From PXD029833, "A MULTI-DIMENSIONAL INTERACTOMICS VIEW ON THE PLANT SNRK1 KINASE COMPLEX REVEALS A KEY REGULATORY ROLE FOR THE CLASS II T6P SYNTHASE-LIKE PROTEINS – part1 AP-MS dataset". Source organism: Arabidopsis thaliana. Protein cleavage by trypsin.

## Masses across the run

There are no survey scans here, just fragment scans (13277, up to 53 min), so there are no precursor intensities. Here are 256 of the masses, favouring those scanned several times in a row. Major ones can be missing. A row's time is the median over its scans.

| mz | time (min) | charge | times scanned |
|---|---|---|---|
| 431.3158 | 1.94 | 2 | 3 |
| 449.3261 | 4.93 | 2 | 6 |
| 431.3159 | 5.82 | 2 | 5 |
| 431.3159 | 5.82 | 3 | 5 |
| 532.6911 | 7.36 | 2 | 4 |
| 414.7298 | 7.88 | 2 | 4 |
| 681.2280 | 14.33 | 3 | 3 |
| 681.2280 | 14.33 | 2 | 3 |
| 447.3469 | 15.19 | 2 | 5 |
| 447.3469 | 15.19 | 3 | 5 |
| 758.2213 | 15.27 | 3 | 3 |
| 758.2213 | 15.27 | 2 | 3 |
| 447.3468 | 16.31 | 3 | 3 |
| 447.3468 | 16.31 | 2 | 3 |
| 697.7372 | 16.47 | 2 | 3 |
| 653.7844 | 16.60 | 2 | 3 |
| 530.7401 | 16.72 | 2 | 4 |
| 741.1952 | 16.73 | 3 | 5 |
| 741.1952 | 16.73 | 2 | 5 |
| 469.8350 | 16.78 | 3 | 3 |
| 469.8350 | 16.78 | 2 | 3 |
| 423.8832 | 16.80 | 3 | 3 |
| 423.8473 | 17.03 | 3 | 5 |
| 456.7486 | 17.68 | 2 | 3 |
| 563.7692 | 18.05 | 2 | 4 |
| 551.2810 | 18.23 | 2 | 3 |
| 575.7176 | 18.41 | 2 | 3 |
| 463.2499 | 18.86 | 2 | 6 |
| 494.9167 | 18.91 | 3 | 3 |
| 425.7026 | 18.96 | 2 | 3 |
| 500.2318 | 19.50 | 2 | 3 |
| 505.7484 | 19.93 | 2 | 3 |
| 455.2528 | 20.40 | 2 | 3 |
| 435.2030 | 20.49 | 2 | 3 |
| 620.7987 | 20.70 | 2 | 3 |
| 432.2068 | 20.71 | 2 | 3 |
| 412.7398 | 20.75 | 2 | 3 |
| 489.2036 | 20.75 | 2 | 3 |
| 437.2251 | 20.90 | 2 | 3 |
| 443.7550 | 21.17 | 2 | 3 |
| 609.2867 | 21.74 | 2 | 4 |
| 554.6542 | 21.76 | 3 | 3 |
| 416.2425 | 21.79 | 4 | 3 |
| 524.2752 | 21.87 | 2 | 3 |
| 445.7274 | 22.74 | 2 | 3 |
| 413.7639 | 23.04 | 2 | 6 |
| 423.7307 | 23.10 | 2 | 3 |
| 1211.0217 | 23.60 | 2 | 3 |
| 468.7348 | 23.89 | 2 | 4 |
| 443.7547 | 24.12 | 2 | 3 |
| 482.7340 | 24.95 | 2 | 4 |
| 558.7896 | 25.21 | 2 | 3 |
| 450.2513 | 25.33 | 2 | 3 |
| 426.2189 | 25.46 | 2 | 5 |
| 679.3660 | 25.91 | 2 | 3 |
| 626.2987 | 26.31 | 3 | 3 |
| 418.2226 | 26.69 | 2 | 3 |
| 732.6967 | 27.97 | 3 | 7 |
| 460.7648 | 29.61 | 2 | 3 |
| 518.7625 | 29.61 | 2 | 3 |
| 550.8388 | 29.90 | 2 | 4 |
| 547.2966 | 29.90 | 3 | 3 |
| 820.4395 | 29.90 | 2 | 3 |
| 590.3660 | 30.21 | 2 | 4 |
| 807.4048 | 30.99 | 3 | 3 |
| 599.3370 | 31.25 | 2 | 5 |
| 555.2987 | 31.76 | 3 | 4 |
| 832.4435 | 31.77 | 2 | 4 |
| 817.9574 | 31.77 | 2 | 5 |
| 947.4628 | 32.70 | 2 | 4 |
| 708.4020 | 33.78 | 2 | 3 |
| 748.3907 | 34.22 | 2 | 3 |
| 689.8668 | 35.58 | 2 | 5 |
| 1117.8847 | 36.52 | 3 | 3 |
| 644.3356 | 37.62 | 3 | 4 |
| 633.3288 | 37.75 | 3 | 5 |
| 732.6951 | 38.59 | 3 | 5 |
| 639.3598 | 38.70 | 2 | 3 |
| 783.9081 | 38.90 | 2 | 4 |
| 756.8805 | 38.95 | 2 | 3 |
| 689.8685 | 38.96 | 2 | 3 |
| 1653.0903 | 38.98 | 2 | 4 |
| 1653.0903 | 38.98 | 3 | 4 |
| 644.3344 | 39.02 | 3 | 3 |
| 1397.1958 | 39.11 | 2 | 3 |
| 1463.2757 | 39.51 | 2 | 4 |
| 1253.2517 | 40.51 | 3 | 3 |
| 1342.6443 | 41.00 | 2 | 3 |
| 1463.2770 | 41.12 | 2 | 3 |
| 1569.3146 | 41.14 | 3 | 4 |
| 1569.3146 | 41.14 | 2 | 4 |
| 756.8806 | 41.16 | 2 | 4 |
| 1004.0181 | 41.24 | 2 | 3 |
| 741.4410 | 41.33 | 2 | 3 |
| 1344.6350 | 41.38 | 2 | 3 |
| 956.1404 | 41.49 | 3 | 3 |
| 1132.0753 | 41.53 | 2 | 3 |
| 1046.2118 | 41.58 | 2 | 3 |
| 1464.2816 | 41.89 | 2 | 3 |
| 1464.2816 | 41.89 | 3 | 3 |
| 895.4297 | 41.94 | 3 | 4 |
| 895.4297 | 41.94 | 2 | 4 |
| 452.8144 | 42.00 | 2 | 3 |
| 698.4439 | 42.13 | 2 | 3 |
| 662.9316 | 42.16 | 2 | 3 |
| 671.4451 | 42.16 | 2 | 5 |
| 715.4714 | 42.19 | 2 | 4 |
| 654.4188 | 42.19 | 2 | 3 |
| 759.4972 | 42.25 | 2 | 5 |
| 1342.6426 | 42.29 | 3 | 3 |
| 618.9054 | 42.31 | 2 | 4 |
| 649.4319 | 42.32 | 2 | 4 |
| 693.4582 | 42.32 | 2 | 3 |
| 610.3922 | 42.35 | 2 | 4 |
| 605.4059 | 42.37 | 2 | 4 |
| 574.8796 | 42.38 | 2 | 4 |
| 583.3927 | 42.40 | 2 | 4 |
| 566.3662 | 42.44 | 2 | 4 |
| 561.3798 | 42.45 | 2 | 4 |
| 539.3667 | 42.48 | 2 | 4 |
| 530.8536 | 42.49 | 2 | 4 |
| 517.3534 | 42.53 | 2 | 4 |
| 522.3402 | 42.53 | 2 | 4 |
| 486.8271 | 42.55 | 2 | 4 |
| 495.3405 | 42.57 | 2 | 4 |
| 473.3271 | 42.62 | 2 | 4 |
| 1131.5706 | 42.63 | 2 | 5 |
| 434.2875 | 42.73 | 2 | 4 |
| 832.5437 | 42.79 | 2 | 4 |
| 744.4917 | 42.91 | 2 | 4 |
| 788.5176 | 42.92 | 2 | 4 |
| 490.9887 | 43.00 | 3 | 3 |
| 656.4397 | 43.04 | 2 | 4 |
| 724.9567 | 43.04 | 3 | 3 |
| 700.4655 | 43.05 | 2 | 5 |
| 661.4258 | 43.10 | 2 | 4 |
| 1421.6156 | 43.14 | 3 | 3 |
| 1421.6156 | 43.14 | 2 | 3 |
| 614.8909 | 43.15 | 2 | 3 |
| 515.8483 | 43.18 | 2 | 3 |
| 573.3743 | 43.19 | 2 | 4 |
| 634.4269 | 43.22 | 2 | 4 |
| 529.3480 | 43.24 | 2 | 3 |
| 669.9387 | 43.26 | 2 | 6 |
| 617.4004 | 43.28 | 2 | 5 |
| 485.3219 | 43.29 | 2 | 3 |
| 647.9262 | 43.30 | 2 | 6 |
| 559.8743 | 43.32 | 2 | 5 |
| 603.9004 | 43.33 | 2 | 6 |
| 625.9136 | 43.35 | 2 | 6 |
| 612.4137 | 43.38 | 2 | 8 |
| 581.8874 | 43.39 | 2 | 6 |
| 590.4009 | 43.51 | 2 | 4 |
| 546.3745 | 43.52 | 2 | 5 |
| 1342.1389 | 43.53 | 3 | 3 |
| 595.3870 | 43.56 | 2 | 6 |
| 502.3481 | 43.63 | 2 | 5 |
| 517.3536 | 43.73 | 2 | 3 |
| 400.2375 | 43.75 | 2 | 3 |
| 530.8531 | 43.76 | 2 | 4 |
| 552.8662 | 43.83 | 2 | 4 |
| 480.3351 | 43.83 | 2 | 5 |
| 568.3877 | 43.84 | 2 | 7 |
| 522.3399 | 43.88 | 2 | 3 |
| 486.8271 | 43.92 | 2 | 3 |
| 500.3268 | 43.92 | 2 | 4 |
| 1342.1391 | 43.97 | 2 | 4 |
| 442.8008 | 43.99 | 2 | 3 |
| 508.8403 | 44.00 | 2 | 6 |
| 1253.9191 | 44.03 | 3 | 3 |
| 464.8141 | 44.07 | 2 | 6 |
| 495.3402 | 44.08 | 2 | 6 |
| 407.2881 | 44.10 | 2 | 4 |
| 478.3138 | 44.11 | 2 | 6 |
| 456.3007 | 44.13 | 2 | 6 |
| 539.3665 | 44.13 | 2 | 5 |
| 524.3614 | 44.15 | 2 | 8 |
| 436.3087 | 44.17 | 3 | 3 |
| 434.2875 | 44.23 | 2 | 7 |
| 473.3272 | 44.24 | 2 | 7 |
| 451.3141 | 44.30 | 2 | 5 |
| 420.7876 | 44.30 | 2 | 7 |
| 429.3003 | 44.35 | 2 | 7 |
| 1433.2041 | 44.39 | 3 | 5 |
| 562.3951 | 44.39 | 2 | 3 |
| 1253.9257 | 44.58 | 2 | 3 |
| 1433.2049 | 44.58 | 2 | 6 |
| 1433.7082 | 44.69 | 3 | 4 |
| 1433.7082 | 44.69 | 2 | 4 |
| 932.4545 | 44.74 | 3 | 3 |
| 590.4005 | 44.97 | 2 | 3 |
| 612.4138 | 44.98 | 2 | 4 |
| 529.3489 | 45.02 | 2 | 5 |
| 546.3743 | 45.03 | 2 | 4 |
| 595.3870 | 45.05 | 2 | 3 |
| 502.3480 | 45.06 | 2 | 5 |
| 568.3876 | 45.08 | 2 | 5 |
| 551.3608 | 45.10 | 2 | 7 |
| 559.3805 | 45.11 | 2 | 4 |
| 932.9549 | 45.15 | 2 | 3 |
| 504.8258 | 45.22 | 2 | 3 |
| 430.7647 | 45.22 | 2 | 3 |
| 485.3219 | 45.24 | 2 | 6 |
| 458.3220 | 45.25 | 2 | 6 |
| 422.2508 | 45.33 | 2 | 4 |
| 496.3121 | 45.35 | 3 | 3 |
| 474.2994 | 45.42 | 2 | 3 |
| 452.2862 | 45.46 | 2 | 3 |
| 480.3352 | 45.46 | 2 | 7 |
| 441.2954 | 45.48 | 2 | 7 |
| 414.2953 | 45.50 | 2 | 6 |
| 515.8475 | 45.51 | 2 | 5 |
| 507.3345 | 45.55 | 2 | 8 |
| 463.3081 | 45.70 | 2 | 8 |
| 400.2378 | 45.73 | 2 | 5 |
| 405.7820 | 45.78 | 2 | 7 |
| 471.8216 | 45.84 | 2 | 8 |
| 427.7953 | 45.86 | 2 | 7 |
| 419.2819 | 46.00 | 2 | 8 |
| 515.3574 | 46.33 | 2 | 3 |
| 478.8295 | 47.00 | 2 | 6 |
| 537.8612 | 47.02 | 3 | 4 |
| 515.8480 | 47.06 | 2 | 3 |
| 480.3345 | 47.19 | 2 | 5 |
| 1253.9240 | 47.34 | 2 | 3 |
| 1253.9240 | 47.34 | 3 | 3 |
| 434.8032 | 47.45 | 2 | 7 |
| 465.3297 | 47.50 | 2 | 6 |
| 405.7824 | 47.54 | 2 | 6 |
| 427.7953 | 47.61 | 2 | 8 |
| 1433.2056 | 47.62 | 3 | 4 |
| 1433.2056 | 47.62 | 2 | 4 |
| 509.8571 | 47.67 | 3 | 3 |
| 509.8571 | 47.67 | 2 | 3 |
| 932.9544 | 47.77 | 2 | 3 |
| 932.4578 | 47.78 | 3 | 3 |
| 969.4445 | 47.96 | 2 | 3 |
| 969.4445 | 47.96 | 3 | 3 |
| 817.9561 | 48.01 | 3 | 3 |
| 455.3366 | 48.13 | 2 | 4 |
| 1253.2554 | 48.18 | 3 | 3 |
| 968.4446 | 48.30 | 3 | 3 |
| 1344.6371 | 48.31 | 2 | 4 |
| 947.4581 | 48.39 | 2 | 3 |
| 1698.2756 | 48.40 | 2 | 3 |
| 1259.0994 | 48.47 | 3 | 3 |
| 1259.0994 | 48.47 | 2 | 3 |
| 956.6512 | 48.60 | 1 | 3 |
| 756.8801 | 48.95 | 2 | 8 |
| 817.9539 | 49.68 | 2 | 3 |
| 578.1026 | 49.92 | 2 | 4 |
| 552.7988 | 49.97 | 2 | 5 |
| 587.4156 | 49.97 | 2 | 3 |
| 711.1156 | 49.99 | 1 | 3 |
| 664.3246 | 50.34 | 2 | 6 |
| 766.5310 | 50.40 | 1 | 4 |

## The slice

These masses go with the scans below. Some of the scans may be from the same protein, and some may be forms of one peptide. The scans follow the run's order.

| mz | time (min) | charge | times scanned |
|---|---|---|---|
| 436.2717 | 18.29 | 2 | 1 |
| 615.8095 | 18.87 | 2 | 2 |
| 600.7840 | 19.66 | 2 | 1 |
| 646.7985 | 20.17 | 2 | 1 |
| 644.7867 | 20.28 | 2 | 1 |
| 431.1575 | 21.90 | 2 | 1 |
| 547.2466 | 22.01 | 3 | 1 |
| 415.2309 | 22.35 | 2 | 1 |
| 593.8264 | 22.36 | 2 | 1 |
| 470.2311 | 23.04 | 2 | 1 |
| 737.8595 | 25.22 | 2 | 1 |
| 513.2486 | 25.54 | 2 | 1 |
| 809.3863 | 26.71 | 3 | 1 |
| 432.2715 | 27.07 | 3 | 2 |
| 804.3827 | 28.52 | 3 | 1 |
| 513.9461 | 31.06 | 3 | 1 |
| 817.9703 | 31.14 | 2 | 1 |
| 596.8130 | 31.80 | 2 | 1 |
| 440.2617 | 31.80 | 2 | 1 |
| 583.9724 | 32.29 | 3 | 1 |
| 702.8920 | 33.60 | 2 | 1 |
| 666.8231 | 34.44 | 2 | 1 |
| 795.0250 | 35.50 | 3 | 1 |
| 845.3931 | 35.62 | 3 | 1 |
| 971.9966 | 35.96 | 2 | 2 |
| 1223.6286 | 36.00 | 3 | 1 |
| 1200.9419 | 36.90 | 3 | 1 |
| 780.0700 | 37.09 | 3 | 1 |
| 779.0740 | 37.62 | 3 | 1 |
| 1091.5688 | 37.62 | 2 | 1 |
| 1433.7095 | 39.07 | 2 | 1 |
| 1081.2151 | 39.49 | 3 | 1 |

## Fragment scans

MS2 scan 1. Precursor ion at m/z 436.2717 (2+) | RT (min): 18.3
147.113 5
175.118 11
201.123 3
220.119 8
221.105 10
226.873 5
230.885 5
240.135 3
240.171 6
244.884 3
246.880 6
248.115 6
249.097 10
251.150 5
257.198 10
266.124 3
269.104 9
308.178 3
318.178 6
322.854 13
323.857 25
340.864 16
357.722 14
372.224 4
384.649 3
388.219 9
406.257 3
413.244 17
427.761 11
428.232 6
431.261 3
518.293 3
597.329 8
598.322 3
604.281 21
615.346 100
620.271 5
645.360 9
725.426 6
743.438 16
Plausible peptides: {"KKPSIGNK": "99%"}
Source protein: Nucleosome assembly protein 1;1 (NAP1;1, Q9SZI2)
Assignments:
m/z 147.113: y1
m/z 201.123: internal SI
m/z 240.171: b2-17
m/z 257.198: b2
m/z 308.178: y6^2
m/z 318.178: y3
m/z 372.224: y7^2
m/z 427.761: prec-17^2
m/z 431.261: y4
m/z 518.293: y5
m/z 597.329: y6-18
m/z 598.322: y6-17
m/z 615.346: y6
m/z 725.426: b7
m/z 743.438: y7

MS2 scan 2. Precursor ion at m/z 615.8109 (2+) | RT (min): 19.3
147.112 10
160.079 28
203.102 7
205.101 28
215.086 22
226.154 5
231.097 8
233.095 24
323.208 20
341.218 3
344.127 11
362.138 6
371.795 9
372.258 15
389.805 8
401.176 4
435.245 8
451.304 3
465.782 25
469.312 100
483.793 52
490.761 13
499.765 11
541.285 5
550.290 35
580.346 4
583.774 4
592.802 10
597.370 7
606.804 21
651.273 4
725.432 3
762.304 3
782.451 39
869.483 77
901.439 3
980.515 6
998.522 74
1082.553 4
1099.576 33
Plausible peptides: {"MTESGQQPPKK": "99%"}
Source protein: hypothetical protein (AT9943_LOCUS15160, A0A7G2EYF9)
Assignments:
m/z 147.112: y1
m/z 203.102: internal TE-28
m/z 205.101: a2
m/z 215.086: b2-18
m/z 226.154: internal PK
m/z 231.097: internal TE
m/z 233.095: b2
m/z 323.208: internal PPK
m/z 344.127: b3-18
m/z 362.138: b3
m/z 372.258: y3
m/z 401.176: internal SGQQ
m/z 435.245: y8^2
m/z 451.304: y4-18
m/z 469.312: y4
m/z 490.761: y9-18^2
m/z 499.765: y9^2
m/z 541.285: y10-18^2
m/z 550.290: y10^2
m/z 580.346: y5-17
m/z 597.370: y5
m/z 606.804: prec-18^2
m/z 725.432: y6
m/z 762.304: b7
m/z 782.451: y7
m/z 869.483: y8
m/z 980.515: y9-18
m/z 998.522: y9
m/z 1082.553: y10-17
m/z 1099.576: y10

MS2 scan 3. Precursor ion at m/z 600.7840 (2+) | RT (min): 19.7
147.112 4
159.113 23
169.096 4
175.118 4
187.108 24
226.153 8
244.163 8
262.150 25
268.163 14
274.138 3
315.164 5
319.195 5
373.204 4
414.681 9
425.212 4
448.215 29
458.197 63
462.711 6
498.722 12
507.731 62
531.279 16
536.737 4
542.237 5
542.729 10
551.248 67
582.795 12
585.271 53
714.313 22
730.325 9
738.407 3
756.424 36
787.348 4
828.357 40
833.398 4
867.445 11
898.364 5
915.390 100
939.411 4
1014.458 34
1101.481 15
Plausible peptides: {"VSVSNEHGESR": "99%"}
Source protein: hypothetical protein (AT9943_LOCUS15160, A0A7G2EYF9)
Assignments:
m/z 159.113: a2
m/z 169.096: b2-18
m/z 175.118: y1
m/z 187.108: b2
m/z 262.150: y2
m/z 268.163: b3-18
m/z 274.138: internal SVS
m/z 373.204: b4
m/z 414.681: y7^2
m/z 448.215: y4
m/z 458.197: y8^2
m/z 498.722: y9-18^2
m/z 507.731: y9^2
m/z 542.237: y10-18^2
m/z 542.729: y10-17^2
m/z 551.248: y10^2
m/z 585.271: y5
m/z 714.313: y6
m/z 828.357: y7
m/z 898.364: y8-17
m/z 915.390: y8
m/z 939.411: b9
m/z 1014.458: y9
m/z 1101.481: y10

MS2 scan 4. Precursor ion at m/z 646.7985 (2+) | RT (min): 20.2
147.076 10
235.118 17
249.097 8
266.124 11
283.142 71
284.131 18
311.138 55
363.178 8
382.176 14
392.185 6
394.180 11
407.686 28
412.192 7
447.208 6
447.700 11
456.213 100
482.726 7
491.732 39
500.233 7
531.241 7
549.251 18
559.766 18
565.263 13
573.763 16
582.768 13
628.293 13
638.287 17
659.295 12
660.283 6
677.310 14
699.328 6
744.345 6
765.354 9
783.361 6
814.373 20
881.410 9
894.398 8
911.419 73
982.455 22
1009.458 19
Plausible peptides: none found

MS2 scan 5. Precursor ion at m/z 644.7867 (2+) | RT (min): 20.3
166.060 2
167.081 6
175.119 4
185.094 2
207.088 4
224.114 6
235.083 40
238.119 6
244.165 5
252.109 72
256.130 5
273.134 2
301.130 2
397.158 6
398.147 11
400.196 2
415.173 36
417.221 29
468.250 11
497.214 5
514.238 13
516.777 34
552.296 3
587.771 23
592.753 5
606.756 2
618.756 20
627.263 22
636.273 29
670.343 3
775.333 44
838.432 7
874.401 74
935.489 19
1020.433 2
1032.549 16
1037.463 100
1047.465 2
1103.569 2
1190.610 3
Plausible peptides: {"NHYVEGGDAGNR": "99%"}
Source protein: Large ribosomal subunit protein uL30y (RPL7B, P60040) (or a close relative)
Assignments:
m/z 175.119: y1
m/z 224.114: a2
m/z 235.083: b2-17
m/z 252.109: b2
m/z 273.134: internal HY-28
m/z 301.130: internal HY
m/z 397.158: b3-18
m/z 398.147: b3-17
m/z 400.196: y4-17
m/z 415.173: b3
m/z 417.221: y4
m/z 497.214: b4-17
m/z 514.238: b4
m/z 587.771: y11^2
m/z 636.273: prec-17^2
m/z 775.333: y8
m/z 874.401: y9
m/z 1020.433: y10-17
m/z 1037.463: y10

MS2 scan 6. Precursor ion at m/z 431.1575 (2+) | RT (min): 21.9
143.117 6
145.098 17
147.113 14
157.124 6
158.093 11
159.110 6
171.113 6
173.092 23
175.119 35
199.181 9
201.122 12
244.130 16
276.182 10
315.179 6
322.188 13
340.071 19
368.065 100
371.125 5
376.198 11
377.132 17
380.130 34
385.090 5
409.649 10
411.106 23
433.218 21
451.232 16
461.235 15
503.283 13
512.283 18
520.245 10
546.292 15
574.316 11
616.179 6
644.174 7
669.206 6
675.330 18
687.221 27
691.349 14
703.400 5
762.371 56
Plausible peptides: not identified

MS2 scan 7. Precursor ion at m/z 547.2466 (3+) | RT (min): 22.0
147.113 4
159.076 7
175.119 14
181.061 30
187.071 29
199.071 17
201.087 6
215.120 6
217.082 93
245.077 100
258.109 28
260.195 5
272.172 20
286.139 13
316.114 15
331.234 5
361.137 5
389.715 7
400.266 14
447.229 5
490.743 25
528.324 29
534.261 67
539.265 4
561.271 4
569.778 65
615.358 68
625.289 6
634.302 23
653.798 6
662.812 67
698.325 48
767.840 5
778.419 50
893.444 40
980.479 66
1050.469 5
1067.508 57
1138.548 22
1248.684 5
Plausible peptides: {"DEAGEASSDYSGAKPR": "99%"}
Source protein: hypothetical protein (AT9943_LOCUS15160, A0A7G2EYF9)
Assignments:
m/z 159.076: internal AS
m/z 175.119: y1
m/z 187.071: internal GE
m/z 201.087: internal EA
m/z 217.082: a2
m/z 245.077: b2
m/z 258.109: internal EAG
m/z 272.172: y2
m/z 316.114: b3
m/z 361.137: internal ASSD
m/z 389.715: y7^2
m/z 400.266: y3
m/z 447.229: y8^2
m/z 490.743: y9^2
m/z 528.324: y5
m/z 534.261: y10^2
m/z 561.271: y11-17^2
m/z 569.778: y11^2
m/z 615.358: y6
m/z 625.289: y12-18^2
m/z 634.302: y12^2
m/z 653.798: y13-18^2
m/z 662.812: y13^2
m/z 698.325: y14^2
m/z 778.419: y7
m/z 893.444: y8
m/z 980.479: y9
m/z 1067.508: y10
m/z 1138.548: y11

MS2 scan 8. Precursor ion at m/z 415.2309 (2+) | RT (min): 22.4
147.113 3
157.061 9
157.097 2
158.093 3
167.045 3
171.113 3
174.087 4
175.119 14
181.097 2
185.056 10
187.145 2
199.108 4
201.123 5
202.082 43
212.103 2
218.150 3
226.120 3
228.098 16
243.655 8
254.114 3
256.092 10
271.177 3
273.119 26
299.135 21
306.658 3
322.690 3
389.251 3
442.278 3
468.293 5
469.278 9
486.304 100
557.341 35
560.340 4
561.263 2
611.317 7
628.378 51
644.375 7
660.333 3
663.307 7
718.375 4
Plausible peptides: {"SNAAPTLR": "99%"}
Source protein: hypothetical protein (AT9943_LOCUS15160, A0A7G2EYF9)
Assignments:
m/z 158.093: y1-17
m/z 171.113: internal PT-28
m/z 174.087: a2
m/z 175.119: y1
m/z 181.097: internal PT-18
m/z 185.056: b2-17
m/z 199.108: internal PT
m/z 202.082: b2
m/z 243.655: y4^2
m/z 256.092: b3-17
m/z 271.177: y2-17
m/z 273.119: b3
m/z 389.251: y3
m/z 468.293: y4-18
m/z 469.278: y4-17
m/z 486.304: y4
m/z 557.341: y5
m/z 628.378: y6

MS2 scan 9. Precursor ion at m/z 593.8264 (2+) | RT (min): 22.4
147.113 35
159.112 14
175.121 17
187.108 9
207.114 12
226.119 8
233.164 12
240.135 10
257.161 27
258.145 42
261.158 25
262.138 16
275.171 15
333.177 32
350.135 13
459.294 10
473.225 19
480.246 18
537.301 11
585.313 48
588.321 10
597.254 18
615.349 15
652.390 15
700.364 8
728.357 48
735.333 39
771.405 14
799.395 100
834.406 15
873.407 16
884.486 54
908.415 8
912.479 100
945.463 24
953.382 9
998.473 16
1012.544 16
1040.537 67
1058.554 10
Plausible peptides: {"LREEAEALQK": "90%"}
Source protein: ABC transporter F family member 4 (ABCF4, Q9M1H3)
Assignments:
m/z 147.113: y1
m/z 257.161: y2-18
m/z 258.145: y2-17
m/z 275.171: y2
m/z 459.294: y4
m/z 585.313: prec-17^2
m/z 700.364: a6
m/z 728.357: b6
m/z 771.405: a7
m/z 799.395: b7
m/z 884.486: a8
m/z 912.479: b8
m/z 1012.544: a9
m/z 1040.537: b9

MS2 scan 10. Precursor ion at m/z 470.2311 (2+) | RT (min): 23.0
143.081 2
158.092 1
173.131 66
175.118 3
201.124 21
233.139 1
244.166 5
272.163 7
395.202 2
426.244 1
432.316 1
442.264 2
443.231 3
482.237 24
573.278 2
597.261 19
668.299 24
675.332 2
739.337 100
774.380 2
Plausible peptides: {"SIAADSYGR": "99%"}
Source protein: DEAD-box ATP-dependent RNA helicase 9, mitochondrial (RH9, Q9LUW6)
Assignments:
m/z 143.081: internal AA
m/z 158.092: y1-17
m/z 173.131: a2
m/z 175.118: y1
m/z 201.124: b2
m/z 244.166: a3
m/z 272.163: b3
m/z 395.202: y3
m/z 482.237: y4
m/z 597.261: y5
m/z 668.299: y6
m/z 739.337: y7

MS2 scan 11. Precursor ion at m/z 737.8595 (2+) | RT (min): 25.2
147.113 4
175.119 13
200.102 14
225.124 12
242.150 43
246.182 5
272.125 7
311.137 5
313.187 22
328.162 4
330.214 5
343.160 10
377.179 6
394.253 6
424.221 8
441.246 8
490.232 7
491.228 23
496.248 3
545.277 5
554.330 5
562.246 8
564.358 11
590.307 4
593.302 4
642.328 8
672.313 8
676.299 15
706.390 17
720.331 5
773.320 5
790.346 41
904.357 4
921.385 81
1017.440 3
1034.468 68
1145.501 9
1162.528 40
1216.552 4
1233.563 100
Plausible peptides: {"LQAQLMNNANSDR": "99%"}
Source protein: Protein FLX-like 2 (FLXL2, Q84TD8)
Assignments:
m/z 175.119: y1
m/z 200.102: internal QA
m/z 225.124: b2-17
m/z 242.150: b2
m/z 313.187: b3
m/z 328.162: internal QAQ
m/z 377.179: y3
m/z 424.221: b4-17
m/z 441.246: b4
m/z 554.330: b5
m/z 672.313: y12-18^2
m/z 676.299: y6
m/z 773.320: y7-17
m/z 790.346: y7
m/z 904.357: y8-17
m/z 921.385: y8
m/z 1017.440: y9-17
m/z 1034.468: y9
m/z 1145.501: y10-17
m/z 1162.528: y10
m/z 1233.563: y11

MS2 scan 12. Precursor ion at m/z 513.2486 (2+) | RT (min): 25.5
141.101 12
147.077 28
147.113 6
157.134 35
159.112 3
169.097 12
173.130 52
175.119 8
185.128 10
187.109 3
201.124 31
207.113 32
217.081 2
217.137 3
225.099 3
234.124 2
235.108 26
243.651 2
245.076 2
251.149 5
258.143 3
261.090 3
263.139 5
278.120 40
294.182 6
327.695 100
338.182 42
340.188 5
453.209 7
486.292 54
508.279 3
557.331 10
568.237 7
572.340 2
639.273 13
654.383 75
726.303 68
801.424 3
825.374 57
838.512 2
Plausible peptides: {"SLVSADDYR": "99%"}
Source protein: Probable alpha,alpha-trehalose-phosphate synthase [UDP-forming] 11 (TPS11, Q9ZV48)
Assignments:
m/z 173.130: a2
m/z 175.119: y1
m/z 201.124: b2
m/z 258.143: internal VSA
m/z 338.182: y2
m/z 453.209: y3
m/z 568.237: y4
m/z 639.273: y5
m/z 726.303: y6
m/z 825.374: y7

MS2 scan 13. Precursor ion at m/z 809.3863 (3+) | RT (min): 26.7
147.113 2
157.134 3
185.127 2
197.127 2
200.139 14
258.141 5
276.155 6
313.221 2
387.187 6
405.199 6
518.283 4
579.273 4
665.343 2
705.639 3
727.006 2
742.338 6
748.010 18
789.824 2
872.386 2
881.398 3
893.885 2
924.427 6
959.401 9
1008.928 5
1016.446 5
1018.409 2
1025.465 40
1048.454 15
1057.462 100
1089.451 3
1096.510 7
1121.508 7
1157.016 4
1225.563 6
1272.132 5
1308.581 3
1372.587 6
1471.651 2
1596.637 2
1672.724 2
Plausible peptides: {"IAKPVMNHYM(+15.99)EATDGSFIEEK": "98%"}
Source protein: Probable alpha,alpha-trehalose-phosphate synthase [UDP-forming] 11 (TPS11, Q9ZV48)
Assignments:
m/z 147.113: y1
m/z 157.134: a2
m/z 185.127: b2
m/z 197.127: b4-17^2
m/z 200.139: internal AK
m/z 258.141: y2-18
m/z 276.155: y2
m/z 313.221: b3
m/z 387.187: y3-18
m/z 405.199: y3
m/z 518.283: y4
m/z 579.273: internal PVMNH
m/z 665.343: y5
m/z 748.010: y19^3
m/z 872.386: b16-18^2
m/z 881.398: b16^2
m/z 893.885: y15^2
m/z 924.427: y8
m/z 959.401: y16^2
m/z 1008.928: y17^2
m/z 1025.465: y9
m/z 1048.454: y18-18^2
m/z 1057.462: y18^2
m/z 1096.510: y10
m/z 1121.508: y19^2
m/z 1157.016: y20^2
m/z 1225.563: y11
m/z 1372.587: y12
m/z 1471.651: y13-64
m/z 1672.724: y14

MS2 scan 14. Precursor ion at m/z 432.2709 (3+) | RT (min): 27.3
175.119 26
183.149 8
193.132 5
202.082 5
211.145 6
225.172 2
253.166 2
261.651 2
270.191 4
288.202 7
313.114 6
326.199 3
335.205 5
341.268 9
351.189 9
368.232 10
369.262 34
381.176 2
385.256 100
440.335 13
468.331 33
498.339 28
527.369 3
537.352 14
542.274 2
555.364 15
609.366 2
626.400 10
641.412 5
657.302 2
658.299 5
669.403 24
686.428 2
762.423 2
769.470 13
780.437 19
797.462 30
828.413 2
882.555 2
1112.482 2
Plausible peptides: {"RIVVSNQLPLR": "99%"}
Source protein: Probable alpha,alpha-trehalose-phosphate synthase [UDP-forming] 11 (TPS11, Q9ZV48)
Assignments:
m/z 175.119: y1
m/z 183.149: internal LP-28
m/z 193.132: y3^2
m/z 202.082: internal SN
m/z 211.145: internal LP
m/z 253.166: b2-17
m/z 270.191: b2
m/z 288.202: y2
m/z 326.199: b6-18^2
m/z 335.205: b6^2
m/z 341.268: a3
m/z 368.232: y3-17
m/z 369.262: b3
m/z 385.256: y3
m/z 440.335: a4
m/z 468.331: b4
m/z 498.339: y4
m/z 527.369: a5
m/z 537.352: b5-18
m/z 555.364: b5
m/z 609.366: y5-17
m/z 626.400: y5
m/z 641.412: a6
m/z 669.403: b6
m/z 769.470: a7
m/z 780.437: b7-17
m/z 797.462: b7

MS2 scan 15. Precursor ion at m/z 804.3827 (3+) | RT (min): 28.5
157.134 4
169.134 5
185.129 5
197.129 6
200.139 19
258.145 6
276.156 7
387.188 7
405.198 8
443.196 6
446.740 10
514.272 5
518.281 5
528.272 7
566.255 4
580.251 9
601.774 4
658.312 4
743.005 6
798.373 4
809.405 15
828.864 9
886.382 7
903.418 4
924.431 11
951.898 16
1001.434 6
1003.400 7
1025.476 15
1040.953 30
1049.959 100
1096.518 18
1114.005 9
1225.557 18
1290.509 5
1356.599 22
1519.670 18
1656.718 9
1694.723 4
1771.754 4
Compared with scan 13, the neutral mass is about 15.01 Da lighter. The peaks in common include that scan's b2, y2, y3, y4, y8, y9, y10 and y11. Shifted by that mass, divided by the ion's charge: that scan's y15^2 to 886.382, y16^2 to 951.898, y17^2 to 1001.434, y18^2 to 1049.959, y19^2 to 1114.005.
Plausible peptides: {"IAKPVMN(+0.98)HYMEATDGSFIEEK": "99%"}
Source protein: Probable alpha,alpha-trehalose-phosphate synthase [UDP-forming] 11 (TPS11, Q9ZV48)
Assignments:
m/z 157.134: a2
m/z 185.129: b2
m/z 197.129: b4-17^2
m/z 200.139: internal AK
m/z 258.145: y2-18
m/z 276.156: y2
m/z 387.188: y3-18
m/z 405.198: y3
m/z 443.196: internal PVMN(+0.98)
m/z 446.740: b8^2
m/z 518.281: y4
m/z 528.272: b9^2
m/z 580.251: internal PVMN(+0.98)H
m/z 658.312: b11^2
m/z 743.005: y19^3
m/z 798.373: prec-18^3
m/z 809.405: y7
m/z 828.864: y14^2
m/z 886.382: y15^2
m/z 924.431: y8
m/z 951.898: y16^2
m/z 1001.434: y17^2
m/z 1025.476: y9
m/z 1040.953: y18-18^2
m/z 1049.959: y18^2
m/z 1096.518: y10
m/z 1114.005: y19^2
m/z 1225.557: y11
m/z 1356.599: y12
m/z 1519.670: y13
m/z 1656.718: y14
m/z 1771.754: y15

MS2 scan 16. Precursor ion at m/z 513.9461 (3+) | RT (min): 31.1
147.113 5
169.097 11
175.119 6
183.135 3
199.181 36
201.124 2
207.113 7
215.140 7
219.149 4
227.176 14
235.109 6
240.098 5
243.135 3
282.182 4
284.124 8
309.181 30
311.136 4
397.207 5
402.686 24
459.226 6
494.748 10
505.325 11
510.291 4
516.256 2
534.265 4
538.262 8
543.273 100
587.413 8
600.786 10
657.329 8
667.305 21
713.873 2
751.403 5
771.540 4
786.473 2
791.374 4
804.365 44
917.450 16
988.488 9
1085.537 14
Plausible peptides: {"LLLDPAIHEEFSR": "99%"}
Source protein: FKBP12-interacting protein of 37 kDa (FIP37, Q9ZSZ8)
Assignments:
m/z 169.097: internal PA
m/z 175.119: y1
m/z 199.181: a2
m/z 207.113: internal FS-28
m/z 227.176: b2
m/z 235.109: internal FS
m/z 282.182: internal PAI
m/z 284.124: internal DPA
m/z 397.207: internal LDPA
m/z 402.686: y6^2
m/z 459.226: y7^2
m/z 494.748: y8^2
m/z 534.265: y9-18^2
m/z 538.262: y4
m/z 543.273: y9^2
m/z 600.786: y10^2
m/z 657.329: y11^2
m/z 667.305: y5
m/z 713.873: y12^2
m/z 804.365: y6
m/z 917.450: y7
m/z 988.488: y8
m/z 1085.537: y9

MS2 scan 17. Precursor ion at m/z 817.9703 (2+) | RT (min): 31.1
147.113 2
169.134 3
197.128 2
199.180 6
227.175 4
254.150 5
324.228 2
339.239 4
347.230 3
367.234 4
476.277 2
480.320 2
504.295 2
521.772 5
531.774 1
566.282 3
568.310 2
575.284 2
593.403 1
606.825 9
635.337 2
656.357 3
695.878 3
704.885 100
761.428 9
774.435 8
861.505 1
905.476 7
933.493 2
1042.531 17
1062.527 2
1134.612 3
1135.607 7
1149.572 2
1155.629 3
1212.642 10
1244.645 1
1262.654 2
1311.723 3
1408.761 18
Plausible peptides: {"ILPVGIHMGQIESIK": "99%"}
Source protein: Probable alpha,alpha-trehalose-phosphate synthase [UDP-forming] 11 (TPS11, Q9ZV48)
Assignments:
m/z 147.113: y1
m/z 169.134: internal PV-28
m/z 197.128: internal PV
m/z 199.180: a2
m/z 227.175: b2
m/z 254.150: internal PVG
m/z 324.228: b3
m/z 347.230: y3
m/z 367.234: internal LPVG
m/z 476.277: y4
m/z 480.320: b5
m/z 504.295: internal PVGIH
m/z 521.772: y9^2
m/z 593.403: b6
m/z 606.825: y11^2
m/z 635.337: internal PVGIHM
m/z 656.357: y12^2
m/z 695.878: y13-18^2
m/z 704.885: y13^2
m/z 761.428: y14^2
m/z 774.435: y7
m/z 861.505: b8
m/z 905.476: y8
m/z 1042.531: y9
m/z 1155.629: y10
m/z 1212.642: y11
m/z 1311.723: y12
m/z 1408.761: y13

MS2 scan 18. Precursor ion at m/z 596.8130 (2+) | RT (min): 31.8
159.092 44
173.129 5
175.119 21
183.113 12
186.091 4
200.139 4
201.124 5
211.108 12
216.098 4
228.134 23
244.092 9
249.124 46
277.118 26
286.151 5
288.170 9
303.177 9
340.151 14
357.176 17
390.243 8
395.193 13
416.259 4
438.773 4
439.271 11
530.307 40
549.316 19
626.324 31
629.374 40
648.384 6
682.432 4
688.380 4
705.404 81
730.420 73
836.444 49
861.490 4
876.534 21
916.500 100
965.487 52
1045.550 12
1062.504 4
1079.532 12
Plausible peptides: {"FEWTVNIQR": "99%"}
Source protein: Uncharacterized protein At3g23325 (At3g23325, Q9LW64)
Assignments:
m/z 159.092: imm W
m/z 173.129: internal TV-28
m/z 175.119: y1
m/z 183.113: internal TV-18
m/z 201.124: internal TV
m/z 249.124: a2
m/z 277.118: b2
m/z 286.151: y2-17
m/z 303.177: y2
m/z 416.259: y3
m/z 530.307: y4
m/z 629.374: y5
m/z 730.420: y6
m/z 916.500: y7
m/z 1045.550: y8
Further peaks fit a co-eluting peptide: LNEMGVNFLR, charge 2, m/z 596.81; its peaks: b2 228.134, b3 357.176, y4 549.316, y5 648.384, y6 705.404, y7 836.444, y8 965.487, y9 1079.532

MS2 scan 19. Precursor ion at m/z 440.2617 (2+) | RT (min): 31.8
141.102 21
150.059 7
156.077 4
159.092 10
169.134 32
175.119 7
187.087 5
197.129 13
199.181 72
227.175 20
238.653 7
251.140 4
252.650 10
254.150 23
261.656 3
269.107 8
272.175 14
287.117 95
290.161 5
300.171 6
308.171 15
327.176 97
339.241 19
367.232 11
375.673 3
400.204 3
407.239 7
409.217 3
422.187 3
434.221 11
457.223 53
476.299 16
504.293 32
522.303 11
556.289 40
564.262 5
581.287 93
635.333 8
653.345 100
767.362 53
Compared with scan 17, the neutral mass is about 755.42 Da lighter. The peaks in common include that scan's b2. Shifted by that mass: scan 17's y8 to 150.059 (y1 here), y9 to 287.117 (y2 here), y10 to 400.204 (y3 here), y11 to 457.223 (y4 here), y13 to 653.345 (y6 here).
Plausible peptides: {"ILPVGIHM": "99%"}
Source protein: Probable alpha,alpha-trehalose-phosphate synthase [UDP-forming] 11 (TPS11, Q9ZV48) (or a close relative)
Assignments:
m/z 150.059: y1
m/z 169.134: internal PV-28
m/z 197.129: internal PV
m/z 199.181: a2
m/z 227.175: b2
m/z 254.150: internal PVG
m/z 269.107: y2-18
m/z 287.117: y2
m/z 308.171: internal GIH
m/z 327.176: y6^2
m/z 367.232: internal LPVG
m/z 400.204: y3
m/z 407.239: internal VGIH
m/z 457.223: y4
m/z 504.293: internal PVGIH
m/z 556.289: y5
m/z 653.345: y6

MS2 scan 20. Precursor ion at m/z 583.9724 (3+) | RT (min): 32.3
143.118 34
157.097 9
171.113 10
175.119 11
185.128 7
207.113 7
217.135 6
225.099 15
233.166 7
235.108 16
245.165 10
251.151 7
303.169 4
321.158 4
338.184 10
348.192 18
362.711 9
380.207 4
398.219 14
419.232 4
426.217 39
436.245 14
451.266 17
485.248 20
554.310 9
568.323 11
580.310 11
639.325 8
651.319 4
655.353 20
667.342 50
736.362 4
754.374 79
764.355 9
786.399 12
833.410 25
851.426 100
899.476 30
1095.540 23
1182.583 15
Plausible peptides: {"GIFLHSPFPSSEIYR": "99%"}
Source protein: Probable alpha,alpha-trehalose-phosphate synthase [UDP-forming] 11 (TPS11, Q9ZV48)
Assignments:
m/z 143.118: a2
m/z 171.113: b2
m/z 175.119: y1
m/z 225.099: internal HS
m/z 251.151: internal LH
m/z 321.158: y2-17
m/z 338.184: y2
m/z 398.219: internal FLH
m/z 426.217: y7^2
m/z 451.266: y3
m/z 485.248: internal FLHS
m/z 568.323: b5
m/z 580.310: y4
m/z 651.319: y11-18^2
m/z 655.353: b6
m/z 667.342: y5
m/z 736.362: y6-18
m/z 754.374: y6
m/z 833.410: y7-18
m/z 851.426: y7
m/z 899.476: b8
m/z 1095.540: y9
m/z 1182.583: y10

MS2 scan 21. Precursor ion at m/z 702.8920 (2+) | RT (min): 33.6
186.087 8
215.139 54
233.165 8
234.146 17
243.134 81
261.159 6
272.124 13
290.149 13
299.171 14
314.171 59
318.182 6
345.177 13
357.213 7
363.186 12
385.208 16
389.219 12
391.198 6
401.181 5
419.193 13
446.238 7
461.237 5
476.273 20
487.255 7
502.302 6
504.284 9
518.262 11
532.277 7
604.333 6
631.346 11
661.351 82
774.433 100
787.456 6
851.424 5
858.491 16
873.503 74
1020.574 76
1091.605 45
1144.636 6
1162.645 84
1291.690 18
Plausible peptides: {"IEAAFVLGQLESK": "99%"}
Source protein: Uncharacterized protein T12C14_230 (T12C14_230, Q9LZN7)
Assignments:
m/z 186.087: internal GQ
m/z 215.139: a2
m/z 234.146: y2
m/z 243.134: b2
m/z 272.124: internal EAA
m/z 290.149: internal AAF
m/z 299.171: internal LGQ
m/z 314.171: b3
m/z 318.182: internal AFV
m/z 345.177: y3-18
m/z 357.213: a4
m/z 363.186: y3
m/z 385.208: b4
m/z 389.219: internal AAFV
m/z 419.193: internal EAAF
m/z 476.273: y4
m/z 504.284: a5
m/z 532.277: b5
m/z 604.333: y5
m/z 631.346: b6
m/z 661.351: y6
m/z 774.433: y7
m/z 873.503: y8
m/z 1020.574: y9
m/z 1091.605: y10
m/z 1144.636: y11-18
m/z 1162.645: y11
m/z 1291.690: y12

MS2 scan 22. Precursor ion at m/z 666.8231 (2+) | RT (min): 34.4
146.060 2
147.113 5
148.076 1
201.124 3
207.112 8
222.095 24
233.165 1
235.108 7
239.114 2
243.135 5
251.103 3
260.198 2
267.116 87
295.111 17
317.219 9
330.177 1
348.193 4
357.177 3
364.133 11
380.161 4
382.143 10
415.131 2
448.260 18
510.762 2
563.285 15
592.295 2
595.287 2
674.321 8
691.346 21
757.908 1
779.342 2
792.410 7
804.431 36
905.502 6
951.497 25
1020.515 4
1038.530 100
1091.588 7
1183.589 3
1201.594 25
Plausible peptides: {"MYSFLQDMGLK": "99%"}
Source protein: Alpha-2-macroglobulin (A2M, Q7SIH1, Bos taurus), a common contaminant
Assignments:
m/z 147.113: y1
m/z 207.112: internal SF-28
m/z 235.108: internal SF
m/z 251.103: internal YS
m/z 260.198: y2
m/z 267.116: a2
m/z 295.111: b2
m/z 317.219: y3
m/z 348.193: internal SFL
m/z 357.177: internal LQD
m/z 364.133: b3-18
m/z 382.143: b3
m/z 448.260: y4
m/z 510.762: y9-18^2
m/z 563.285: y5
m/z 592.295: y10-18^2
m/z 674.321: y6-17
m/z 691.346: y6
m/z 804.431: y7
m/z 951.497: y8
m/z 1020.515: y9-18
m/z 1038.530: y9
m/z 1183.589: y10-18
m/z 1201.594: y10

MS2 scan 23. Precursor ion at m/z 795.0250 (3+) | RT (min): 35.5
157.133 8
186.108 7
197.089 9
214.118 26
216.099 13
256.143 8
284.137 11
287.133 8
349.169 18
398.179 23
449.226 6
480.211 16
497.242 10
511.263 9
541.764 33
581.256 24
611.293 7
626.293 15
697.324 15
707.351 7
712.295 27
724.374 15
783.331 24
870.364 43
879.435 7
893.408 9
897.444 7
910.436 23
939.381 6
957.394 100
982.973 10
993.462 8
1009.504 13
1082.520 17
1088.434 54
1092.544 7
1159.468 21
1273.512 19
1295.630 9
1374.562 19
Plausible peptides: {"VNPWNIDAVTNAMSSAMTMSDK": "90%"}
Source protein: Probable alpha,alpha-trehalose-phosphate synthase [UDP-forming] 11 (TPS11, Q9ZV48)
Assignments:
m/z 197.089: b2-17
m/z 214.118: b2
m/z 256.143: internal PW-28
m/z 284.137: internal PW
m/z 287.133: internal TNA
m/z 349.169: y3
m/z 398.179: internal NPW
m/z 480.211: y4
m/z 511.263: internal PWNI
m/z 581.256: y5
m/z 611.293: b5
m/z 626.293: internal PWNID
m/z 697.324: internal PWNIDA
m/z 707.351: b6-17
m/z 712.295: y6
m/z 724.374: b6
m/z 783.331: y7
m/z 870.364: y8
m/z 893.408: b8-17
m/z 910.436: b8
m/z 939.381: y9-18
m/z 957.394: y9
m/z 1009.504: b9
m/z 1088.434: y10
m/z 1092.544: b10-18
m/z 1159.468: y11
m/z 1273.512: y12
m/z 1295.630: b12
m/z 1374.562: y13

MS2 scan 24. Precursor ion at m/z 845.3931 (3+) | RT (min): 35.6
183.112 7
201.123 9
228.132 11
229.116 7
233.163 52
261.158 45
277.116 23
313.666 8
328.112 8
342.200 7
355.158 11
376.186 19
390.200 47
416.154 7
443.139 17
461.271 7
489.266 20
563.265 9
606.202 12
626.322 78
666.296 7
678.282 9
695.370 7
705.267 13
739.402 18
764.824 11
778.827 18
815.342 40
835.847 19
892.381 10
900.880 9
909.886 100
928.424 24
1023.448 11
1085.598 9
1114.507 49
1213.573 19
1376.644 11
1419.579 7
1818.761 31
Plausible peptides: {"IFEVLNPDDDYVWIHDYHLM": "99%"}
Source protein: Probable alpha,alpha-trehalose-phosphate synthase [UDP-forming] 11 (TPS11, Q9ZV48)
Assignments:
m/z 201.123: internal EV-28
m/z 228.132: internal LN
m/z 229.116: internal EV
m/z 233.163: a2
m/z 261.158: b2
m/z 277.116: internal FE
m/z 328.112: internal PDD
m/z 342.200: internal EVL
m/z 376.186: internal FEV
m/z 390.200: b3
m/z 416.154: internal HDY
m/z 443.139: internal PDDD
m/z 461.271: a4
m/z 489.266: b4
m/z 563.265: y4
m/z 606.202: internal PDDDY
m/z 678.282: y5
m/z 705.267: internal PDDDYV
m/z 815.342: y6
m/z 900.880: y14-18^2
m/z 909.886: y14^2
m/z 928.424: y7
m/z 1023.448: y16^2
m/z 1114.507: y8
m/z 1213.573: y9
m/z 1376.644: y10
m/z 1818.761: y14

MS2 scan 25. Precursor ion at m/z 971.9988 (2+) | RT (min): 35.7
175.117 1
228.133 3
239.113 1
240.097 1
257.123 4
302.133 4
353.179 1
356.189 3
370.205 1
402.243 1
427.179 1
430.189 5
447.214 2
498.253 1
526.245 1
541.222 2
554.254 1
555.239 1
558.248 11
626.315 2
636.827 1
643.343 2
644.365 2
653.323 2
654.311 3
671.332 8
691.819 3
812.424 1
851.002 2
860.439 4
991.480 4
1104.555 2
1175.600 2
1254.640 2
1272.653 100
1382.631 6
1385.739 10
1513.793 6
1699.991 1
Plausible peptides: {"SDVQQIPALMSELENLR": "99%"}
Source protein: Protein FLX-like 2 (FLXL2, Q84TD8)
Assignments:
m/z 175.117: y1
m/z 228.133: internal VQ
m/z 257.123: internal QQ
m/z 302.133: b3
m/z 356.189: internal VQQ
m/z 370.205: internal QQI
m/z 402.243: y3
m/z 430.189: b4
m/z 541.222: b5-17
m/z 558.248: b5
m/z 636.827: y11^2
m/z 644.365: y5
m/z 653.323: b6-18
m/z 654.311: b6-17
m/z 671.332: b6
m/z 812.424: y14-18^2
m/z 860.439: y7
m/z 991.480: y8
m/z 1104.555: y9
m/z 1175.600: y10
m/z 1254.640: y11-18
m/z 1272.653: y11
m/z 1385.739: y12
m/z 1513.793: y13

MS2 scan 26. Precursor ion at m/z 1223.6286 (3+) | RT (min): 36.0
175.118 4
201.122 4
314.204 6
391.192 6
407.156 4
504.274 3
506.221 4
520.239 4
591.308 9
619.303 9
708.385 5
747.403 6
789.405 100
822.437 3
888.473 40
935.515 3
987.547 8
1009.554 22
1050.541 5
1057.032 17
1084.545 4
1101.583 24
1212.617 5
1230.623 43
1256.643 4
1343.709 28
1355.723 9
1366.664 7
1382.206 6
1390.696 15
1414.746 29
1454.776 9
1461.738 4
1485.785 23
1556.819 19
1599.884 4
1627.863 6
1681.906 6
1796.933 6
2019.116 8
Plausible peptides: {"VSGFDIKPPVESVVNLDMNAAAAIENVVPTSLSER": "99%"}
Source protein: DEAD-box ATP-dependent RNA helicase 40 (RH40, Q9SQV1)
Assignments:
m/z 175.118: y1
m/z 201.122: internal SL
m/z 391.192: b4
m/z 407.156: internal SGFD
m/z 504.274: y4
m/z 506.221: b5
m/z 591.308: y5
m/z 619.303: b6
m/z 747.403: b7
m/z 789.405: y7
m/z 888.473: y8
m/z 987.547: y9
m/z 1057.032: b20^2
m/z 1101.583: y10
m/z 1212.617: y11-18
m/z 1230.623: y11
m/z 1256.643: b12
m/z 1343.709: y12
m/z 1355.723: b13
m/z 1382.206: b27-18^2
m/z 1414.746: y13
m/z 1454.776: b14
m/z 1461.738: y28^2
m/z 1485.785: y14
m/z 1556.819: y15
m/z 1627.863: y16
m/z 1681.906: b16
m/z 1796.933: b17

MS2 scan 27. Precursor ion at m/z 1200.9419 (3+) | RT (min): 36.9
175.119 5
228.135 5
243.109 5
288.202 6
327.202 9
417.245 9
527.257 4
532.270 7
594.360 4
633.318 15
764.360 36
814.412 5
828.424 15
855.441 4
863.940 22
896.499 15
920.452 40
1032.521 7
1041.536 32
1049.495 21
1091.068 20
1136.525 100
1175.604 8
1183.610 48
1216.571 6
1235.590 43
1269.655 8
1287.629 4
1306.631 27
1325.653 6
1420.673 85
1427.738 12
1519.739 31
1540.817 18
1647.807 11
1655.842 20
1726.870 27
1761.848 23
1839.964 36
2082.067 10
Plausible peptides: {"VVQLTAFHPFESALDALNQVNAVSEGVMTDELR": "99%"}
Source protein: Nucleolar protein 56 (At1g56110, A0A178WNA8)
Assignments:
m/z 175.119: y1
m/z 228.135: internal VQ
m/z 243.109: internal NQ
m/z 288.202: y2
m/z 327.202: b3
m/z 417.245: y3
m/z 532.270: y4
m/z 594.360: b6-18
m/z 633.318: y5
m/z 764.360: y6
m/z 828.424: b15^2
m/z 863.940: b16^2
m/z 896.499: b8
m/z 920.452: y8
m/z 1032.521: b19-18^2
m/z 1041.536: b19^2
m/z 1049.495: y9
m/z 1091.068: b20^2
m/z 1136.525: y10
m/z 1183.610: b22^2
m/z 1235.590: y11
m/z 1269.655: b11
m/z 1306.631: y12
m/z 1420.673: y13
m/z 1427.738: b13
m/z 1519.739: y14
m/z 1540.817: b14
m/z 1647.807: y15
m/z 1655.842: b15
m/z 1726.870: b16
m/z 1761.848: y16
m/z 1839.964: b17
m/z 2082.067: b19

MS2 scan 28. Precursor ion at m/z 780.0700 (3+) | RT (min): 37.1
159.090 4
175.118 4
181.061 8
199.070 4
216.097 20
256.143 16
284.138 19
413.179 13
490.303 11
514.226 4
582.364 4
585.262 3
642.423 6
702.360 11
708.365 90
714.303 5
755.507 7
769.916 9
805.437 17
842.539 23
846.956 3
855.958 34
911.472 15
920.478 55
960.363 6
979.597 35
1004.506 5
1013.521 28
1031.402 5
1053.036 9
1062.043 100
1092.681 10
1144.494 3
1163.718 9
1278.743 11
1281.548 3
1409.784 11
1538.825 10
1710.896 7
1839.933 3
Plausible peptides: {"SQPWETAEMDAIHSLQLILR": "99%"}
Source protein: Phytochrome B (PHYB, P14713)
Assignments:
m/z 159.090: imm W
m/z 175.118: y1
m/z 199.070: b2-17
m/z 216.097: b2
m/z 256.143: internal PW-28
m/z 284.138: internal PW
m/z 413.179: internal PWE
m/z 490.303: y8^2
m/z 514.226: internal PWET
m/z 582.364: y10^2
m/z 585.262: internal PWETA
m/z 642.423: y5
m/z 708.365: y18^3
m/z 714.303: internal PWETAE
m/z 755.507: y6
m/z 769.916: y13^2
m/z 805.437: y14^2
m/z 842.539: y7
m/z 846.956: y15-18^2
m/z 855.958: y15^2
m/z 911.472: y16-18^2
m/z 920.478: y16^2
m/z 979.597: y8
m/z 1004.506: y17-18^2
m/z 1013.521: y17^2
m/z 1053.036: y18-18^2
m/z 1062.043: y18^2
m/z 1092.681: y9
m/z 1163.718: y10
m/z 1278.743: y11
m/z 1409.784: y12
m/z 1538.825: y13
m/z 1710.896: y15

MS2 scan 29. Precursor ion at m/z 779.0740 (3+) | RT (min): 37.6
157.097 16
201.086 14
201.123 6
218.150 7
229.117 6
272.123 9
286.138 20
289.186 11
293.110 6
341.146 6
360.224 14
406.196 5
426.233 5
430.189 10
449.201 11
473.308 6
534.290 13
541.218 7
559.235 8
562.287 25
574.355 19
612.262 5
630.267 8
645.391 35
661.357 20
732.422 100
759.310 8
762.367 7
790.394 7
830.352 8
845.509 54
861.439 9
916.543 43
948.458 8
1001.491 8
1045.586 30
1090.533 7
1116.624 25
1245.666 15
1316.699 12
Plausible peptides: {"GVEYLVEASAAEAEAISATLAAAK": "99%"}
Source protein: Serine/threonine-protein phosphatase BSL2 (BSL2, Q9SJF0) (or a close relative)
Assignments:
m/z 157.097: b2
m/z 201.086: internal EA
m/z 201.123: y2-17
m/z 218.150: y2
m/z 229.117: internal VE
m/z 272.123: internal AAE
m/z 286.138: b3
m/z 289.186: y3
m/z 293.110: internal EY
m/z 360.224: y4
m/z 406.196: internal EYL
m/z 449.201: b4
m/z 473.308: y5
m/z 534.290: a5
m/z 562.287: b5
m/z 574.355: y6
m/z 645.391: y7
m/z 661.357: b6
m/z 732.422: y8
m/z 790.394: b7
m/z 845.509: y9
m/z 861.439: b8
m/z 916.543: y10
m/z 948.458: b9
m/z 1001.491: b10-18
m/z 1045.586: y11
m/z 1090.533: b11
m/z 1116.624: y12
m/z 1245.666: y13
m/z 1316.699: y14

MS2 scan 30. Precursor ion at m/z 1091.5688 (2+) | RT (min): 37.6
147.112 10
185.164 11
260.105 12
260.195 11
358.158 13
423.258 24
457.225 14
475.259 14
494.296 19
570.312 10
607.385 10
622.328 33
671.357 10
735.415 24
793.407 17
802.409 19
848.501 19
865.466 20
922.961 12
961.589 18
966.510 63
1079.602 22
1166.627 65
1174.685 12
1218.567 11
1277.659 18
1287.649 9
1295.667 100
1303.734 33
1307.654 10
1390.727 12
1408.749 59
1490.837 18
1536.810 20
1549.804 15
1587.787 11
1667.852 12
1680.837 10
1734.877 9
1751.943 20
Plausible peptides: {"LN(+0.98)EAFDSVENVILIFSVNR selected as M+2": "90%"}
Source protein: 30-kDa cleavage and polyadenylation specificity factor 30 (CPSF30, A9LNK9)
Assignments:
m/z 358.158: b3
m/z 475.259: y4
m/z 622.328: y5
m/z 735.415: y6
m/z 848.501: y7
m/z 961.589: y8
m/z 1174.685: y10
m/z 1303.734: y11
m/z 1734.877: y15-17
m/z 1751.943: y15

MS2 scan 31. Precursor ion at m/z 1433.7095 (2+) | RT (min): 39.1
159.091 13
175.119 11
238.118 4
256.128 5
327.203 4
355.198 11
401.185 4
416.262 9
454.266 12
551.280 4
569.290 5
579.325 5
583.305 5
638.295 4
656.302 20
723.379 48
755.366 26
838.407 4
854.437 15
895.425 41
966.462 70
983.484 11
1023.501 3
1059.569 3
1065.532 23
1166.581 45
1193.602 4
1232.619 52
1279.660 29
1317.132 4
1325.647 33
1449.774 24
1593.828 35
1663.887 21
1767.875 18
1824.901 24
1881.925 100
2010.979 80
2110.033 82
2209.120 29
Plausible peptides: not identified

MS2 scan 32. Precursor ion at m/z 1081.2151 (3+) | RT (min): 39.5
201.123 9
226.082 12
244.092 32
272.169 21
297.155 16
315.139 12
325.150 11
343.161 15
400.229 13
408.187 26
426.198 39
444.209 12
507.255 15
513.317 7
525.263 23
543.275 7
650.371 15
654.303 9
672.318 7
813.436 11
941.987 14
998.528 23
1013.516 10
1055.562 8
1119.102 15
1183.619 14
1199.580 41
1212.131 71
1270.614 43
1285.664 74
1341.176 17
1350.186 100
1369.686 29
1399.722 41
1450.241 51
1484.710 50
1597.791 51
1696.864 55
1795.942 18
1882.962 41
Plausible peptides: {"ENVTVEFGEQILSVVIDVAGEEAYHLQPR": "99%"}
Source protein: Protein SGT1 homolog B (SGT1B, Q9SUT5)
Assignments:
m/z 201.123: internal VT
m/z 226.082: b2-18
m/z 244.092: b2
m/z 272.169: y2
m/z 325.150: b3-18
m/z 343.161: b3
m/z 400.229: y3
m/z 426.198: b4-18
m/z 444.209: b4
m/z 513.317: y4
m/z 525.263: b5-18
m/z 543.275: b5
m/z 650.371: y5
m/z 654.303: b6-18
m/z 672.318: b6
m/z 813.436: y6
m/z 941.987: y17^2
m/z 998.528: y18^2
m/z 1013.516: y8
m/z 1119.102: y20^2
m/z 1183.619: y21^2
m/z 1199.580: y10
m/z 1212.131: y22^2
m/z 1270.614: y11
m/z 1285.664: y23^2
m/z 1341.176: y24-18^2
m/z 1350.186: y24^2
m/z 1369.686: y12
m/z 1399.722: y25^2
m/z 1450.241: y26^2
m/z 1484.710: y13
m/z 1597.791: y14
m/z 1696.864: y15
m/z 1795.942: y16
m/z 1882.962: y17

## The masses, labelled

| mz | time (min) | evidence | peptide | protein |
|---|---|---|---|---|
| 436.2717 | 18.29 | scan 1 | KKPSIGNK | NAP1;1 |
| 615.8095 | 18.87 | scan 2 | MTESGQQPPKK | hypothetical protein (A0A7G2EYF9) |
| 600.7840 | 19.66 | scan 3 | VSVSNEHGESR | hypothetical protein (A0A7G2EYF9) |
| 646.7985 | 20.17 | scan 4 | unknown | - |
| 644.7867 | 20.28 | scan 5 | NHYVEGGDAGNR | RPL7B (or a close relative) |
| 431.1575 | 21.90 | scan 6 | unknown | - |
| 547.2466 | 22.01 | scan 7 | DEAGEASSDYSGAKPR | hypothetical protein (A0A7G2EYF9) |
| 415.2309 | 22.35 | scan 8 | SNAAPTLR | hypothetical protein (A0A7G2EYF9) |
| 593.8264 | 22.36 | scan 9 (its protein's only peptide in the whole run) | LREEAEALQK | ABCF4 (rests on one peptide) |
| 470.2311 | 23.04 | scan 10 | SIAADSYGR | RH9 |
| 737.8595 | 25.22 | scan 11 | LQAQLMNNANSDR | FLXL2 |
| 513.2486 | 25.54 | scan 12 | SLVSADDYR | TPS11 |
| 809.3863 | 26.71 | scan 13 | IAKPVMNHYM(+15.99)EATDGSFIEEK | TPS11 |
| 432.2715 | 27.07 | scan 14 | RIVVSNQLPLR | TPS11 |
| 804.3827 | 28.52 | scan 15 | IAKPVMN(+0.98)HYMEATDGSFIEEK | TPS11 |
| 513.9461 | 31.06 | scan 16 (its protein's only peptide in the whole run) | LLLDPAIHEEFSR | FIP37 (rests on one peptide) |
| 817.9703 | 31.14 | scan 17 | ILPVGIHMGQIESIK | TPS11 |
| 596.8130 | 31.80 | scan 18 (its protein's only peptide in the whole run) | FEWTVNIQR | At3g23325 (rests on one peptide) |
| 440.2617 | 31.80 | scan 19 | ILPVGIHM | TPS11 (or a close relative) |
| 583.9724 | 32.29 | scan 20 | GIFLHSPFPSSEIYR | TPS11 |
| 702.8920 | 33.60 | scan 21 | IEAAFVLGQLESK | Uncharacterized protein T12C14_230 (Q9LZN7) |
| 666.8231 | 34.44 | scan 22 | MYSFLQDMGLK | A2M of Bos taurus, a contaminant |
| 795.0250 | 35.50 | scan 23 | VNPWNIDAVTNAMSSAMTMSDK | TPS11 |
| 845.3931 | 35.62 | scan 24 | IFEVLNPDDDYVWIHDYHLM | TPS11 |
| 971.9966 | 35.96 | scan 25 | SDVQQIPALMSELENLR | FLXL2 |
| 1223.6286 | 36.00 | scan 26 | VSGFDIKPPVESVVNLDMNAAAAIENVVPTSLSER | RH40 |
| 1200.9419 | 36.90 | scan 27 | VVQLTAFHPFESALDALNQVNAVSEGVMTDELR | Nucleolar protein 56 (A0A178WNA8) |
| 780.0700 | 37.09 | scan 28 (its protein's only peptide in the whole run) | SQPWETAEMDAIHSLQLILR | PHYB (rests on one peptide) |
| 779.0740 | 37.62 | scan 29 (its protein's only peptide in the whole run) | GVEYLVEASAAEAEAISATLAAAK | BSL2 (or a close relative) (rests on one peptide) |
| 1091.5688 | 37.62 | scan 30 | LN(+0.98)EAFDSVENVILIFSVNR selected as M+2 | CPSF30 |
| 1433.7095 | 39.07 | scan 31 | unknown | - |
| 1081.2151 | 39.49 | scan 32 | ENVTVEFGEQILSVVIDVAGEEAYHLQPR | SGT1B |

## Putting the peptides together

- Scans 2, 3, 7 and 8: 4 peptides of hypothetical protein (AT9943_LOCUS15160, A0A7G2EYF9). These scans cover residues 88-98, 284-294, 326-341 and 688-695 of its 931 residues.
- Scans 11 and 25: 2 peptides of Protein FLX-like 2 (FLXL2, Q84TD8). These scans cover residues 172-188 and 229-241 of its 359 residues.
- Scans 12, 13, 14, 15, 17, 19, 20, 23 and 24: 8 peptides of Probable alpha,alpha-trehalose-phosphate synthase [UDP-forming] 11 (TPS11, Q9ZV48). These scans cover residues 11-19, 52-62, 182-201, 217-231, 292-306, 486-507 and 676-696 of its 862 residues. 1 of the peptides could also come from a close relative.